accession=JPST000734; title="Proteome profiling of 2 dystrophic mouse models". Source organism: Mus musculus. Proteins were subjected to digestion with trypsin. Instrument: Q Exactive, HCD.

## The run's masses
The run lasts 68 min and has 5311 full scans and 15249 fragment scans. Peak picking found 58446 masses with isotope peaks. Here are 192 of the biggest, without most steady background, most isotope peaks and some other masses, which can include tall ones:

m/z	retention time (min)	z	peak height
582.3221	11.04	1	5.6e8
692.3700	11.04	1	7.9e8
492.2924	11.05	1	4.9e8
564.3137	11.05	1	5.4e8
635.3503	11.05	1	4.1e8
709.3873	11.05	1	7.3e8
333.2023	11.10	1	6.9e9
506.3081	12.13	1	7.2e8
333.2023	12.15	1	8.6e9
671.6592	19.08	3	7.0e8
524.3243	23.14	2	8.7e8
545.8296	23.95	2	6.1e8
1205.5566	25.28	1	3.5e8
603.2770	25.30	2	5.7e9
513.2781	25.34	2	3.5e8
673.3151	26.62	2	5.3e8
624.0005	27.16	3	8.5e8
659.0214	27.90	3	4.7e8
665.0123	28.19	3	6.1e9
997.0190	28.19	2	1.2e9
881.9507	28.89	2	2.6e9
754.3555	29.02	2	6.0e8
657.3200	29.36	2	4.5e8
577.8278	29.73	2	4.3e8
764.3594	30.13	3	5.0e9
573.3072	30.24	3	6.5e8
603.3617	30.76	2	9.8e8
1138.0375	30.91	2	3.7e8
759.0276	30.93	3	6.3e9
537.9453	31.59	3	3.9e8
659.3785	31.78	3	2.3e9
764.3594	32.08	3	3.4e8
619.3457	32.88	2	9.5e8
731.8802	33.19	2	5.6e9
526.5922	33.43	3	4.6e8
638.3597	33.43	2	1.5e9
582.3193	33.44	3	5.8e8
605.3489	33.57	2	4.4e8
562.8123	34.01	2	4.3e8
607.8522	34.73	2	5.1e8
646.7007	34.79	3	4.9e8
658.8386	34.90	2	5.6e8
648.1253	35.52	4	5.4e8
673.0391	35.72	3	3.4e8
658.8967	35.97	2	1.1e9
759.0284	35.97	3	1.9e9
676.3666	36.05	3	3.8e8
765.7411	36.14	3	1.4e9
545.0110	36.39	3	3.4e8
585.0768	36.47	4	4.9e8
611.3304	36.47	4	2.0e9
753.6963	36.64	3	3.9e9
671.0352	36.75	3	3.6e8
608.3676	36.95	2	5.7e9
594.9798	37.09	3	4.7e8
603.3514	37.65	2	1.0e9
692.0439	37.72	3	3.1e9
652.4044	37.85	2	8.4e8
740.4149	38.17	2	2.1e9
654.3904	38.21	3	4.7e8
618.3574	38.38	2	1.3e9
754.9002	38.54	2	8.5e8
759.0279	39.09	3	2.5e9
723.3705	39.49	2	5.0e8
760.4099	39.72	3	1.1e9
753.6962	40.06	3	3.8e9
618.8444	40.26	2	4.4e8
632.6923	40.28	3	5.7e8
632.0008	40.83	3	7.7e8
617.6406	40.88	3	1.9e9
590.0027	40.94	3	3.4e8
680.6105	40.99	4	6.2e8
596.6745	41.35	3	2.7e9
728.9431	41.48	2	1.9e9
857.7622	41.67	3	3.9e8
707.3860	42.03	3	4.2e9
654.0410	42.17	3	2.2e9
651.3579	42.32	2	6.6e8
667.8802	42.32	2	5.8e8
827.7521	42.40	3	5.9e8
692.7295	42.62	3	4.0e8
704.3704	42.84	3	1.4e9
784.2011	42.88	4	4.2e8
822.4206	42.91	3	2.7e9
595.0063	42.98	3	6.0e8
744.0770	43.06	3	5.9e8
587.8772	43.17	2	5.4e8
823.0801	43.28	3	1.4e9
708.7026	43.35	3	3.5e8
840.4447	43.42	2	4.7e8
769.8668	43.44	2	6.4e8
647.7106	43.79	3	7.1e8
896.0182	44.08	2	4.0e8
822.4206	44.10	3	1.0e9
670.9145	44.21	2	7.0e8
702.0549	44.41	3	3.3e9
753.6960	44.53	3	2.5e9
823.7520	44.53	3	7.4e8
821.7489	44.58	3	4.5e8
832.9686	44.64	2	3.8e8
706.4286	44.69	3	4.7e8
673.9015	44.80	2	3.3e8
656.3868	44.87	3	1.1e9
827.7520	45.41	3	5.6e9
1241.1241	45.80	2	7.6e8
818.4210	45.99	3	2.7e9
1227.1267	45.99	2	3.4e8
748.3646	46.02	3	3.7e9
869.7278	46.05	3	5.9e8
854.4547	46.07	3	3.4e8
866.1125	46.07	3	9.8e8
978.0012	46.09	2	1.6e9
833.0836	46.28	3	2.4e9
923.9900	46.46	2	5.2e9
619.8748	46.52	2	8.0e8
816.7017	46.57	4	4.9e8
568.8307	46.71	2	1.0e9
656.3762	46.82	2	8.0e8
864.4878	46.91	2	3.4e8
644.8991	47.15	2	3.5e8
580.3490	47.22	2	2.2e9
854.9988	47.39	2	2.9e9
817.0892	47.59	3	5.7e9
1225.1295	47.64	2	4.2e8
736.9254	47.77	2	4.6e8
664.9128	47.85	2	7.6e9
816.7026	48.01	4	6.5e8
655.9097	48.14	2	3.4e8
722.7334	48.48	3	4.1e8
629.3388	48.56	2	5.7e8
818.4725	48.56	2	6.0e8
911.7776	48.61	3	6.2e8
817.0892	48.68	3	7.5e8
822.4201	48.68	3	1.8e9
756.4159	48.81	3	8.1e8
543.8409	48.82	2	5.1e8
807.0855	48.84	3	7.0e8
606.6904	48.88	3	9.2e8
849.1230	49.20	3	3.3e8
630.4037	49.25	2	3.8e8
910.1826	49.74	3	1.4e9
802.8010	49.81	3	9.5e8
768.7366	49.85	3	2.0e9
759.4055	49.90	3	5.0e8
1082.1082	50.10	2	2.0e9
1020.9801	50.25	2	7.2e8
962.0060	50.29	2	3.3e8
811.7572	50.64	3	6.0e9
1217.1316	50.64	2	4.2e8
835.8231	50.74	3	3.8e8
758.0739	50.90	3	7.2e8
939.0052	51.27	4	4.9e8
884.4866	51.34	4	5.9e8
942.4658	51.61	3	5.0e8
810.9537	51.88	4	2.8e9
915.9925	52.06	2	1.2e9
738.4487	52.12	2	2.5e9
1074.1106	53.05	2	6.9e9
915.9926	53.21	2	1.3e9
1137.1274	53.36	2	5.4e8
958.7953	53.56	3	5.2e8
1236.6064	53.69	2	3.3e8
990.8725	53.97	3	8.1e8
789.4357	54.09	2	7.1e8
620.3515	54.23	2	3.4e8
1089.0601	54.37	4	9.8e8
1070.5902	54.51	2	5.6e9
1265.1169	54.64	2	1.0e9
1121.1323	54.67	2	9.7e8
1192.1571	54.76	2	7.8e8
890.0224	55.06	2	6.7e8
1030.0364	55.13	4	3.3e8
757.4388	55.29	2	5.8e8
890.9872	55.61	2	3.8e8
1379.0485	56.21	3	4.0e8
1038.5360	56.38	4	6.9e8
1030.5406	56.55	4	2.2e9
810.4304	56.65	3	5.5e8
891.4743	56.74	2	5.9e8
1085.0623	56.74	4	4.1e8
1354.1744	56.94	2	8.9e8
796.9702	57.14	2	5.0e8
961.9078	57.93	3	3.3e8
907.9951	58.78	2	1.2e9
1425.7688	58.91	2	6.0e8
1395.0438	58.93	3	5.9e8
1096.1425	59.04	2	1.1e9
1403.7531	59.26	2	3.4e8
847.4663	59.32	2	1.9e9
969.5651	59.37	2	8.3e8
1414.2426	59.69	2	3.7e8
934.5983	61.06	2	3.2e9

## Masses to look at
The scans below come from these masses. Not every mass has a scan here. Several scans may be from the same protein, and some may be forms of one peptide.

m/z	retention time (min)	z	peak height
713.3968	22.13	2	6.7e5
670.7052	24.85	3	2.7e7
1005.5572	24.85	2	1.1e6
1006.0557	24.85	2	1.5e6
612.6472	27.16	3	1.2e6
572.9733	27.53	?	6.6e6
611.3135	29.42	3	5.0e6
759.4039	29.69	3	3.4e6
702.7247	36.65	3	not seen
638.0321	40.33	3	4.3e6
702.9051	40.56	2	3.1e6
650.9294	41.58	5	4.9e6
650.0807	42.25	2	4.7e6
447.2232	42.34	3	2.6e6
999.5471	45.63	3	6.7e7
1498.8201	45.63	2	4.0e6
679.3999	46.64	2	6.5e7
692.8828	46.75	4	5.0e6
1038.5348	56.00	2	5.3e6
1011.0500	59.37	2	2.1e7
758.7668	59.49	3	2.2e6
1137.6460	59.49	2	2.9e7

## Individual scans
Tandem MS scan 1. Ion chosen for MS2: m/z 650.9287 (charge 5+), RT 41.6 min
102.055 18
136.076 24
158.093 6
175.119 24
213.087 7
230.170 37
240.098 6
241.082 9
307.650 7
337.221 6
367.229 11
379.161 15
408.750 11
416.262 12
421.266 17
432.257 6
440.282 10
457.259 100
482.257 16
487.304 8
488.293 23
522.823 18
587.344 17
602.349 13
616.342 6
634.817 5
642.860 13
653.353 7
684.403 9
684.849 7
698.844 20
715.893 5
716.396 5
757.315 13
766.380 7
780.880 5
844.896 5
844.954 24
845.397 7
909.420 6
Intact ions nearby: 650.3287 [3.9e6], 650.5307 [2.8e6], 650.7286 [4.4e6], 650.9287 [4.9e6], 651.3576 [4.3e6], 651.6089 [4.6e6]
Ion assignments: 175.12 [y_1 +R], 416.26 [y_3 +LQ], 616.34 [y_5 +AE], 487.30 [y_6^2 +K(tmt)], 522.82 [y_7^2 +A], 587.34 [y_8^2 +E], 367.23 [b_1 +(tmt)-H], 482.26 [b_2 +D], 757.32 [b_4 +C(cam)D], 379.16 [b_4^2], 634.82 [b_8^2], 698.84 [b_9^2 +Q], 844.90 [b_11^2 +YE], 909.42 [b_12^2 +E], 158.09 [y_1-NH3], 102.06 [E immonium], 136.08 [Y immonium], 230.17 [intact tag], 845.40 [b_11^2+i]
Plausible peptides:
  (tmt)-HDC(cam)DLLREQYEEEMEAK(tmt)AELQR: fairly high, 90%
Protein: Myosin-6 (Myh6, Q02566)

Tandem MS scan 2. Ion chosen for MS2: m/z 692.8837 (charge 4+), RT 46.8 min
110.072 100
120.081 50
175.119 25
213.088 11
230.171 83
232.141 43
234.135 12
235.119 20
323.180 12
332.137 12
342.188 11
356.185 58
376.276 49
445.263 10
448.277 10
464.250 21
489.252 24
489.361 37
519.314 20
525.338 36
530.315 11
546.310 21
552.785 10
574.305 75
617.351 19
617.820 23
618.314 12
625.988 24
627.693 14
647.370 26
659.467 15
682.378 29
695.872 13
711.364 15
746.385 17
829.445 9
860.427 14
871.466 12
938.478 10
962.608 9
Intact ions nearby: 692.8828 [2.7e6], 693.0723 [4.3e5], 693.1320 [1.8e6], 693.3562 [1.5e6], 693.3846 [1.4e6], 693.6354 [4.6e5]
Ion assignments: 376.28 [y_1 +K(tmt)], 489.36 [y_2 +L], 659.47 [y_4 +GL], 323.18 [b_4^2], 695.87 [b_9^2], 464.25 [b_9^3], 938.48 [b_14^2], 625.99 [b_14^3], 617.35 [y_9-NH3^2], 530.32 [internal DGK(tmt)], 120.08 [F immonium], 230.17 [intact tag]
Plausible peptides:
  (tmt)-RSGDGK(tmt)SEDAGELDFSGLLK(tmt): fairly high, 90%
Protein: Myosin-binding protein C, fast-type (Mybpc2, Q5XKE0)

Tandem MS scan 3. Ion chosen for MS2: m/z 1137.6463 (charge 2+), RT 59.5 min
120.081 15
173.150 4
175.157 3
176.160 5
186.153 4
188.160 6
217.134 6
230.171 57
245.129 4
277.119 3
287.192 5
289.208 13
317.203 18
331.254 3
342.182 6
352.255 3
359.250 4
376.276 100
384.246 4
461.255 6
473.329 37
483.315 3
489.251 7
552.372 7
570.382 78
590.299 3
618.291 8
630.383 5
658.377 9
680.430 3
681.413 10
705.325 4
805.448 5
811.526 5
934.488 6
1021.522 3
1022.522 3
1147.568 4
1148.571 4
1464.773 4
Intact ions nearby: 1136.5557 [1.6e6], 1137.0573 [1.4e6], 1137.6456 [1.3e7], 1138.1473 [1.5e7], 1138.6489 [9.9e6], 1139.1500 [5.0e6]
Ion assignments: 376.28 [y_1 +K(tmt)], 473.33 [y_2 +P], 570.38 [y_3 +P], 811.53 [y_5 +LQ], 317.20 [b_1 +(tmt)-S], 658.38 [b_4 +PPF], 805.45 [b_5 +F], 934.49 [b_6 +E], 1021.52 [b_7 +S], 359.25 [y_1-NH3], 552.37 [y_3-H2O], 680.43 [y_4-H2O], 681.41 [y_4-NH3], 289.21 [a_1], 483.32 [a_3], 630.38 [a_4], 217.13 [internal PF-CO], 245.13 [internal PF], 277.12 [internal FE], 342.18 [internal PPF], 489.25 [internal PPFF], 618.29 [internal PPFFE], 705.33 [internal PPFFES], 120.08 [F immonium], 230.17 [intact tag], 1022.52 [b_7+i]
Plausible peptides:
  (tmt)-SPPFFESLTLDLQPPK(tmt): high, 99%
Protein: Cytoplasmic aconitate hydratase (Aco1, P28271)

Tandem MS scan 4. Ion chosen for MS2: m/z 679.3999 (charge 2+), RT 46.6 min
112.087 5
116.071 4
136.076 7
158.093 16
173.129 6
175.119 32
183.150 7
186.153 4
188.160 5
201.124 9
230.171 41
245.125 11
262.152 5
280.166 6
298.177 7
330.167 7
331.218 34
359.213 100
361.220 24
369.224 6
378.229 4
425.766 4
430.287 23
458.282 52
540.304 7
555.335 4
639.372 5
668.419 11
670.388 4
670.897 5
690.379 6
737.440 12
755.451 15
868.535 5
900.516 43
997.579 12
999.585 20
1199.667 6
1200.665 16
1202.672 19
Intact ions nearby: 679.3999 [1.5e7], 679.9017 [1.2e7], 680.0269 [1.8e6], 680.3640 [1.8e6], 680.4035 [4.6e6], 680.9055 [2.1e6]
Ion assignments: 175.12 [y_1 +R], 262.15 [y_2 +S], 361.22 [y_3 +V], 690.38 [y_6 +SLE], 900.52 [y_8 +PI], 999.59 [y_9 +V], 359.21 [b_1 +(tmt)-E], 458.28 [b_2 +V], 555.34 [b_3 +P], 668.42 [b_4 +I], 755.45 [b_5 +S], 868.54 [b_6 +L], 997.58 [b_7 +E], 158.09 [y_1-NH3], 245.13 [y_2-NH3], 737.44 [b_5-H2O], 331.22 [a_1], 430.29 [a_2], 670.39 [precursor-H2O^2], 173.13 [internal IS-CO], 201.12 [internal IS], 280.17 [internal PIS-H2O], 298.18 [internal PIS], 330.17 [internal SLE], 540.30 [internal PISLE], 639.37 [internal PISLEV], 112.09 [R-NH3 immonium], 230.17 [intact tag]
Plausible peptides:
  (tmt)-EVPISLEVSR: high, 99%
Protein: Synemin (Synm, Q70IV5)

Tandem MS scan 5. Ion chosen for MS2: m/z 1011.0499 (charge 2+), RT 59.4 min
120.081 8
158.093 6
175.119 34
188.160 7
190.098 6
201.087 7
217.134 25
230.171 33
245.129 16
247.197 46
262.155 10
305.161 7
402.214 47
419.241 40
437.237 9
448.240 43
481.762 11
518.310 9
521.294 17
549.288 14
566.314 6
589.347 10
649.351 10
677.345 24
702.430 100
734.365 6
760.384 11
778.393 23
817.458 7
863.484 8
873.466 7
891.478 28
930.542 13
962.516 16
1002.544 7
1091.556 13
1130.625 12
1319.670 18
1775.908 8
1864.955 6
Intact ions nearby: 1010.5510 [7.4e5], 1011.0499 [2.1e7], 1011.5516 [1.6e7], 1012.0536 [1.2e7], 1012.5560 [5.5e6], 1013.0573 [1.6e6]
Ion assignments: 175.12 [y_1 +R], 419.24 [y_3 +PF], 518.31 [y_4 +V], 589.35 [y_5 +A], 702.43 [y_6 +L], 817.46 [y_7 +D], 930.54 [y_8 +L], 1130.63 [y_10 +AE], 448.24 [b_1 +(tmt)-W(diox)], 549.29 [b_2 +T], 677.35 [b_3 +Q], 778.39 [b_4 +T], 891.48 [b_5 +L], 962.52 [b_6 +A], 1091.56 [b_7 +E], 1319.67 [b_9 +LD], 158.09 [y_1-NH3], 305.16 [y_2-NH3], 402.21 [y_3-NH3], 760.38 [b_4-H2O], 873.47 [b_5-H2O], 521.29 [a_2], 649.35 [a_3], 863.48 [a_5], 1002.54 [precursor-NH3^2], 201.09 [internal AE], 217.13 [internal PF-CO], 245.13 [internal PF], 120.08 [F immonium], 230.17 [intact tag]
Plausible peptides:
  (tmt)-W(diox)TQTLAELDLAVPFR: fairly high, 90%
Protein: Nuclear migration protein nudC (Nudc, O35685)

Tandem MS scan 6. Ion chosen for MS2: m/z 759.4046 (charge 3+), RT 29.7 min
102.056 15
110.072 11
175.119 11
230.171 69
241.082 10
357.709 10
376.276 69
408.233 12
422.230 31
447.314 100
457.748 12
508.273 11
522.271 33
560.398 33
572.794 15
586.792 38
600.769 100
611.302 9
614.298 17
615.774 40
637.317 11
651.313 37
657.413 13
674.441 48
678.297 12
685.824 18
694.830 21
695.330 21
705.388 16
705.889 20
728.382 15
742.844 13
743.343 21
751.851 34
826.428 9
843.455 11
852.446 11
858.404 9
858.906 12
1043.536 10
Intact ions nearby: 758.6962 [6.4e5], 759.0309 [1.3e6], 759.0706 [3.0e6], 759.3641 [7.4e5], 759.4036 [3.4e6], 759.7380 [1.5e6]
Ion assignments: 376.28 [y_1 +K(tmt)], 357.71 [b_4^2], 843.46 [b_5 +E], 422.23 [b_5^2], 457.75 [b_6^2 +A], 1043.54 [b_7 +E], 522.27 [b_7^2], 586.79 [b_8^2 +E], 826.43 [b_5-NH3], 102.06 [E immonium], 230.17 [intact tag]
Plausible peptides:
  (tmt)-RQAEEAEEQANTNLSK(tmt): fairly high, 90%
Protein: Myosin-6 (Myh6, Q02566) (or a close relative)

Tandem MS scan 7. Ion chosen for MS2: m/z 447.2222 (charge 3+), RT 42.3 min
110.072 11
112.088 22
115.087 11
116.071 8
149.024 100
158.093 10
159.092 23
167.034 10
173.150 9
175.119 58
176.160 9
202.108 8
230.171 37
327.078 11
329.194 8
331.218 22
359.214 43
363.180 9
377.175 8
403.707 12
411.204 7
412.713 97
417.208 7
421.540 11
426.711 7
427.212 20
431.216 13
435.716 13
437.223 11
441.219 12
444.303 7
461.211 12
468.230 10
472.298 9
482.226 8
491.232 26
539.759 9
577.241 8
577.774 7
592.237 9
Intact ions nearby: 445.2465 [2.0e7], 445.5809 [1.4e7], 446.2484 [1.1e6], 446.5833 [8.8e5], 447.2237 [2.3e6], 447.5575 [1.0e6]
Ion assignments: none
Plausible peptides: unknown

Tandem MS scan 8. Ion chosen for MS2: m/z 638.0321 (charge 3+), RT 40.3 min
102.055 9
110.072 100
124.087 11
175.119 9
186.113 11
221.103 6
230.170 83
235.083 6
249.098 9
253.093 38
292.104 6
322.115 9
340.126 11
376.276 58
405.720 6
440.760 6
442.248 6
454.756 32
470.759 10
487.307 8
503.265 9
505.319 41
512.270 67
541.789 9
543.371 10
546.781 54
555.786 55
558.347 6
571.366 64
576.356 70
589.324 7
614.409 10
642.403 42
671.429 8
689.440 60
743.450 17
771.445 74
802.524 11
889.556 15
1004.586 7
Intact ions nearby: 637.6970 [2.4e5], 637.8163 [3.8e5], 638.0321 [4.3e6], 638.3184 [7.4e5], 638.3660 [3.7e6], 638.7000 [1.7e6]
Ion assignments: 376.28 [y_1 +K(tmt)], 505.32 [y_2 +E], 576.36 [y_3 +A], 689.44 [y_4 +L], 802.52 [y_5 +I], 889.56 [y_6 +S], 1004.59 [y_7 +D], 571.37 [b_2 +(tmt)-LK(succ)], 642.40 [b_3 +A], 771.45 [b_4 +E], 454.76 [b_5^2 +H], 512.27 [b_6^2 +D], 555.79 [b_7^2 +S], 487.31 [y_2-H2O], 558.35 [y_3-H2O], 671.43 [y_4-H2O], 503.27 [b_6-H2O^2], 546.78 [b_7-H2O^2], 543.37 [a_2], 614.41 [a_3], 743.45 [a_4], 253.09 [internal HD], 322.12 [internal HDS-H2O], 340.13 [internal HDS], 102.06 [E immonium], 110.07 [H immonium], 230.17 [intact tag]
Plausible peptides:
  (tmt)-LK(succ)AEHDSILAEK(tmt): fairly high, 90%
Protein: Threonine--tRNA ligase 1, cytoplasmic (Tars1, Q9D0R2)

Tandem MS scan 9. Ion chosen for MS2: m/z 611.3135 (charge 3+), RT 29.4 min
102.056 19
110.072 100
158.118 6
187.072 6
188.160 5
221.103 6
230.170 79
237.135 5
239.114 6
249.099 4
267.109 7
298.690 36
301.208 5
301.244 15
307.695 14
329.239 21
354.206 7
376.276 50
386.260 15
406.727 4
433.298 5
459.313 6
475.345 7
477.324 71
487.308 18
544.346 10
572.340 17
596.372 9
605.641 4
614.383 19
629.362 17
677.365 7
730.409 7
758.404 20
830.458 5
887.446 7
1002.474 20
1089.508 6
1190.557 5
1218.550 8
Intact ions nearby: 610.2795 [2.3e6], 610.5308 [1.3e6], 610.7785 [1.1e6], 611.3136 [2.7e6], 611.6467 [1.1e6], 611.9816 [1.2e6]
Ion assignments: 376.28 [y_1 +K(tmt)], 477.32 [y_2 +T], 614.38 [y_3 +H], 307.70 [y_3^2], 830.46 [y_5 +SE], 329.24 [b_1 +(tmt)-V], 386.26 [b_2 +G], 572.34 [b_3 +W], 629.36 [b_4 +G], 758.40 [b_5 +E], 887.45 [b_6 +E], 1002.47 [b_7 +D], 1089.51 [b_8 +S], 1218.55 [b_9 +E], 459.31 [y_2-H2O], 596.37 [y_3-H2O], 298.69 [y_3-H2O^2], 406.73 [y_5-H2O^2], 301.24 [a_1], 544.35 [a_3], 730.41 [a_5], 1190.56 [a_9], 605.64 [precursor-NH3^3], 187.07 [internal GE], 221.10 [internal HT-H2O], 239.11 [internal HT], 249.10 [internal EH-H2O], 267.11 [internal EH], 102.06 [E immonium], 110.07 [H immonium], 230.17 [intact tag]
Plausible peptides:
  (tmt)-VGWGEEDSEHTK(tmt): high, 99%
Protein: Synemin (Synm, Q70IV5)

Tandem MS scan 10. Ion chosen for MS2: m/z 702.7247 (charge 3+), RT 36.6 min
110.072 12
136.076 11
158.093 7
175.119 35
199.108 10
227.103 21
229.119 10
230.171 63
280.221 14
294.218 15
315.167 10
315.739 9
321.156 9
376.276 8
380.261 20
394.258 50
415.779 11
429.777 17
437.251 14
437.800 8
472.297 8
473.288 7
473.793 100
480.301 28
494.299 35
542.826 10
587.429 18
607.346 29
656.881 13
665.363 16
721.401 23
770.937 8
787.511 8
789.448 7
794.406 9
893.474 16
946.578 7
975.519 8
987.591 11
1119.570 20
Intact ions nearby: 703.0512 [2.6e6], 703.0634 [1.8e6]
Ion assignments: 175.12 [y_1 +R], 437.25 [y_3 +VY], 665.36 [y_5 +VE], 794.41 [y_6 +E], 893.47 [y_7 +V], 1119.57 [y_9 +PE], 587.43 [b_1 +(tmt)-K(tmt)], 294.22 [b_1^2], 787.51 [b_3 +AE], 394.26 [b_3^2], 429.78 [b_4^2 +A], 987.59 [b_5 +E], 494.30 [b_5^2], 542.83 [b_6^2 +P], 607.35 [b_7^2 +E], 656.88 [b_8^2 +V], 721.40 [b_9^2 +E], 770.94 [b_10^2 +V], 158.09 [y_1-NH3], 321.16 [y_2-NH3], 199.11 [internal EP-CO], 227.10 [internal EP], 229.12 [internal EV], 136.08 [Y immonium], 230.17 [intact tag]
Plausible peptides:
  (tmt)-K(tmt)AEAEPEVEVEVYR: high, 99%
Protein: Uncharacterized protein KIAA0930 homolog (Q3UE31)

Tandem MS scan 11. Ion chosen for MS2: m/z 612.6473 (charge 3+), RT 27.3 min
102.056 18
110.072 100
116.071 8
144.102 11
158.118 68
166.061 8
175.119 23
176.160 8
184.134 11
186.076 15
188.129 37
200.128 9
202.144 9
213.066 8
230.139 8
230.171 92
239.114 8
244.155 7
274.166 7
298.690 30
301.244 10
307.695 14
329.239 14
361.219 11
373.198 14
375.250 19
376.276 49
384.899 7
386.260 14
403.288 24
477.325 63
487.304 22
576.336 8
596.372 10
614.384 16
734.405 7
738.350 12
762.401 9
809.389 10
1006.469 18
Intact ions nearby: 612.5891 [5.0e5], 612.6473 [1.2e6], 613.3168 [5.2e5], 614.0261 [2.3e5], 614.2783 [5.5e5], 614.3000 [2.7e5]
Against scan 9, the neutral mass is about 4.00 Da heavier. Shared peaks include that scan's b_1, b_2, y_1, y_2, y_3 and y_3^2. Moved by the same mass: scan 9's b_3 to 576.34, b_5 to 762.40, b_7 to 1006.47.
Ion assignments: 376.28 [y_1 +K(tmt)], 477.33 [y_2 +T], 614.38 [y_3 +H], 307.70 [y_3^2], 329.24 [b_1 +(tmt)-V], 386.26 [b_2 +G], 576.34 [b_3 +W(kyn)], 762.40 [b_5 +GE], 1006.47 [b_7 +ED], 596.37 [y_3-H2O], 298.69 [y_3-H2O^2], 301.24 [a_1], 734.41 [a_5], 239.11 [internal HT], 102.06 [E immonium], 110.07 [H immonium], 230.17 [intact tag]
Plausible peptides:
  (tmt)-VGW(kyn)GEEDSEHTK(tmt): fairly high, 90%
Protein: Synemin (Synm, Q70IV5)

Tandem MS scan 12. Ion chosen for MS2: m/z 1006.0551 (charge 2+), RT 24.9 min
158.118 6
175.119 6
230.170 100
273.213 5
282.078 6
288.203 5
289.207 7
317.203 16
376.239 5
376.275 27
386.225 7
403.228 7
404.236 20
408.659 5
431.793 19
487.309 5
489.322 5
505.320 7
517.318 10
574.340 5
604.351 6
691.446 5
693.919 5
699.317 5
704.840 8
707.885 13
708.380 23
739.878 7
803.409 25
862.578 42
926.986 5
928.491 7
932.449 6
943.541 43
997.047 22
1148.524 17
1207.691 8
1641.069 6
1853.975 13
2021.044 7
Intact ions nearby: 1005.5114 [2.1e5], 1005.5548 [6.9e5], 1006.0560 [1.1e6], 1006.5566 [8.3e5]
Ion assignments: 376.28 [y_1 +K(tmt)], 505.32 [y_2 +E], 862.58 [y_3 +K(tmt)], 1207.69 [y_6 +ETD], 604.35 [y_6^2], 317.20 [b_1 +(tmt)-S], 404.24 [b_2 +S], 517.32 [b_3 +L], 574.34 [b_4 +G], 803.41 [b_6 +ND], 932.45 [b_7 +E], 1148.52 [b_9 +TD], 487.31 [y_2-H2O], 386.23 [b_2-H2O], 289.21 [a_1], 376.24 [a_2], 489.32 [a_3], 997.05 [precursor-NH3^2], 230.17 [intact tag]
Plausible peptides:
  (tmt)-SSLGNDETDK(tmt)EK(tmt) selected as M+1: high, 99%
Protein: Protein cordon-bleu (Cobl, Q5NBX1)

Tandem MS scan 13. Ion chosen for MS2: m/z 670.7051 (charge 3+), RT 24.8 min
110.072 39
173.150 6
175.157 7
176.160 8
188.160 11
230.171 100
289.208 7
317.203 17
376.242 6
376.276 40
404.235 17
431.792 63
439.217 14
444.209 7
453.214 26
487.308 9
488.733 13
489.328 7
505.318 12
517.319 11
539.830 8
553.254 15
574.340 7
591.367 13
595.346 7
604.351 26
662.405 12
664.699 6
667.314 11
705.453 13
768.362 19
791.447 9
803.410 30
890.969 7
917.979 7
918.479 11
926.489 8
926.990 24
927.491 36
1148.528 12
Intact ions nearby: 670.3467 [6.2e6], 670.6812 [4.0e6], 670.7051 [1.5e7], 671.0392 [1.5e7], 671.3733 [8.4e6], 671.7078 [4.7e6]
Ion assignments: 376.28 [y_1 +K(tmt)], 505.32 [y_2 +E], 431.79 [y_3^2 +K(tmt)], 539.83 [y_5^2 +TD], 604.35 [y_6^2 +E], 317.20 [b_1 +(tmt)-S], 404.24 [b_2 +S], 517.32 [b_3 +L], 574.34 [b_4 +G], 803.41 [b_6 +ND], 1148.53 [b_9 +ETD], 487.31 [y_2-H2O], 595.35 [y_6-H2O^2], 289.21 [a_1], 376.24 [a_2], 489.33 [a_3], 664.70 [precursor-H2O^3], 230.17 [intact tag]
Plausible peptides:
  (tmt)-SSLGNDETDK(tmt)EK(tmt): high, 99%
Protein: Protein cordon-bleu (Cobl, Q5NBX1)

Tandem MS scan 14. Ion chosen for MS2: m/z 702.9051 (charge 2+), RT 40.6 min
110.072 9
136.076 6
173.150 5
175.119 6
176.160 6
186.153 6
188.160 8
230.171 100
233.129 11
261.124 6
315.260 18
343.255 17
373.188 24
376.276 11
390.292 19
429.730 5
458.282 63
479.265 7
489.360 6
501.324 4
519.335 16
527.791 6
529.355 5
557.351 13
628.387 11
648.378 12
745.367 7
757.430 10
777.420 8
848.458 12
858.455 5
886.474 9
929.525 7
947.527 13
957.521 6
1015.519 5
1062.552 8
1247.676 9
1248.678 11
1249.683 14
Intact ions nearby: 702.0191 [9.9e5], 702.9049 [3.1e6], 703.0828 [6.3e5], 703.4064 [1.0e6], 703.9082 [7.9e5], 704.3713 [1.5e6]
Ion assignments: 376.28 [y_1 +K(tmt)], 519.34 [y_2 +E(me)], 648.38 [y_3 +E], 777.42 [y_4 +E], 848.46 [y_5 +A], 947.53 [y_6 +V], 1062.55 [y_7 +D], 343.26 [b_1 +(tmt)-I], 458.28 [b_2 +D], 557.35 [b_3 +V], 628.39 [b_4 +A], 757.43 [b_5 +E], 886.47 [b_6 +E], 501.32 [y_2-H2O], 315.26 [a_1], 529.36 [a_3], 230.17 [intact tag]
Plausible peptides:
  (tmt)-IDVAEEE(me)K(tmt): fairly high, 90%
Protein: Troponin I, fast skeletal muscle (Tnni2, P13412)

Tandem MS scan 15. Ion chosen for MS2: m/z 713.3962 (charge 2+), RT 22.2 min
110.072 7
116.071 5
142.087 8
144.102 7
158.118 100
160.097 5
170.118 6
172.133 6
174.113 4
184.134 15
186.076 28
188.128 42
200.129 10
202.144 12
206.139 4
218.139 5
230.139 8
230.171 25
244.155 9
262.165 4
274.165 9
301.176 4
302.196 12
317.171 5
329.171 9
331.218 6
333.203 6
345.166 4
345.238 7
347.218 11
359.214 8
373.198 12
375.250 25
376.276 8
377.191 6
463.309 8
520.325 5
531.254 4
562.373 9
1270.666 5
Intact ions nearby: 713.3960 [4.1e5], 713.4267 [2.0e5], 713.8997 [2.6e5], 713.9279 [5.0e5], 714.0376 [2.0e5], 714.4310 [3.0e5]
Ion assignments: 376.28 [y_1 +K(tmt)], 463.31 [y_2 +S], 562.37 [y_3 +V], 359.21 [b_1 +(tmt)-E], 331.22 [a_1], 230.17 [intact tag]
Plausible peptides:
  (tmt)-ETSETSVSK(tmt): fairly high, 90%
Protein: Nascent polypeptide-associated complex subunit alpha, muscle-specific form (Naca, P70670)

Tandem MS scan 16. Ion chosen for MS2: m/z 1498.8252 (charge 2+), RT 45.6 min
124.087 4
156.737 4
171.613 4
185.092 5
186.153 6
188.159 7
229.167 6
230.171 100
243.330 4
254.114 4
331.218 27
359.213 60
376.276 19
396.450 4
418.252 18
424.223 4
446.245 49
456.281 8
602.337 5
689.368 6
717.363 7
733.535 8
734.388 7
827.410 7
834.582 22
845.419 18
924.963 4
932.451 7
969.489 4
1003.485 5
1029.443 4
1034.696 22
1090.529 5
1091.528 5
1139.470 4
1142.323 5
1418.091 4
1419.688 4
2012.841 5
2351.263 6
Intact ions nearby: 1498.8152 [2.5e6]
Ion assignments: 376.28 [y_1 +K(tmt)], 733.54 [y_2 +K(tmt)], 834.58 [y_3 +T], 1034.70 [y_5 +TV], 359.21 [b_1 +(tmt)-E], 446.25 [b_2 +S], 717.36 [b_5 +PSS], 845.42 [b_6 +Q], 932.45 [b_7 +S], 1003.49 [b_8 +A], 1090.53 [b_9 +S], 1419.69 [b_12 +SLE], 827.41 [b_6-H2O], 331.22 [a_1], 418.25 [a_2], 689.37 [a_5], 185.09 [internal SP], 230.17 [intact tag], 1091.53 [b_9+i]
Plausible peptides:
  (tmt)-ESPSSQSASSLEVLSEDTVTK(tmt)K(tmt): high, 99%
Protein: Nascent polypeptide-associated complex subunit alpha, muscle-specific form (Naca, P70670)

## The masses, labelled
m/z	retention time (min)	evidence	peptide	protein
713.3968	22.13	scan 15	(tmt)-ETSETSVSK(tmt)	Naca
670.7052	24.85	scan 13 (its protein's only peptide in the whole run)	(tmt)-SSLGNDETDK(tmt)EK(tmt)	Cobl (rests on one peptide)
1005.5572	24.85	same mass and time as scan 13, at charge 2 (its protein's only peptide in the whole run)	(tmt)-SSLGNDETDK(tmt)EK(tmt)	Cobl (rests on one peptide)
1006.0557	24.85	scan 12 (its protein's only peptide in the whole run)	(tmt)-SSLGNDETDK(tmt)EK(tmt) selected as M+1	Cobl (rests on one peptide)
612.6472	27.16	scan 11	(tmt)-VGW(kyn)GEEDSEHTK(tmt)	Synm
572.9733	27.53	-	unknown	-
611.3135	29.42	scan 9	(tmt)-VGWGEEDSEHTK(tmt)	Synm
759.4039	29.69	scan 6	(tmt)-RQAEEAEEQANTNLSK(tmt)	Myh6 (or a close relative)
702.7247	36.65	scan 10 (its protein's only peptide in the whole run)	(tmt)-K(tmt)AEAEPEVEVEVYR	Uncharacterized protein KIAA0930 homolog (Q3UE31) (rests on one peptide)
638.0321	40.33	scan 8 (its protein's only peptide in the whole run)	(tmt)-LK(succ)AEHDSILAEK(tmt)	Tars1 (rests on one peptide)
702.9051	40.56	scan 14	(tmt)-IDVAEEE(me)K(tmt)	Tnni2
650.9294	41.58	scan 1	(tmt)-HDC(cam)DLLREQYEEEMEAK(tmt)AELQR	Myh6
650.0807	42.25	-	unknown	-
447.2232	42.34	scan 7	unknown	-
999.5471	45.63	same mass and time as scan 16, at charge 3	(tmt)-ESPSSQSASSLEVLSEDTVTK(tmt)K(tmt)	Naca
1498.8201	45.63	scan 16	(tmt)-ESPSSQSASSLEVLSEDTVTK(tmt)K(tmt)	Naca
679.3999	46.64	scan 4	(tmt)-EVPISLEVSR	Synm
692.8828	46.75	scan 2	(tmt)-RSGDGK(tmt)SEDAGELDFSGLLK(tmt)	Mybpc2
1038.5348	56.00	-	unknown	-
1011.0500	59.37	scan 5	(tmt)-W(diox)TQTLAELDLAVPFR	Nudc
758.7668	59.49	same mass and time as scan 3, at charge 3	(tmt)-SPPFFESLTLDLQPPK(tmt)	Aco1
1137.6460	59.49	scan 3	(tmt)-SPPFFESLTLDLQPPK(tmt)	Aco1

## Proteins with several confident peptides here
- Scans 1 and 6: 2 peptides of Myosin-6 (Myh6, Q02566). These scans cover residues 1340-1361 and 1882-1897 of its 1938 residues. 1 of the peptides could also come from a close relative.
- Scans 4, 9 and 11: 2 peptides of Synemin (Synm, Q70IV5). These scans cover residues 577-586 and 1285-1296 of its 1561 residues.
- Scans 15 and 16: 2 peptides of Nascent polypeptide-associated complex subunit alpha, muscle-specific form (Naca, P70670). These scans cover residues 518-539 and 1702-1710 of its 2187 residues.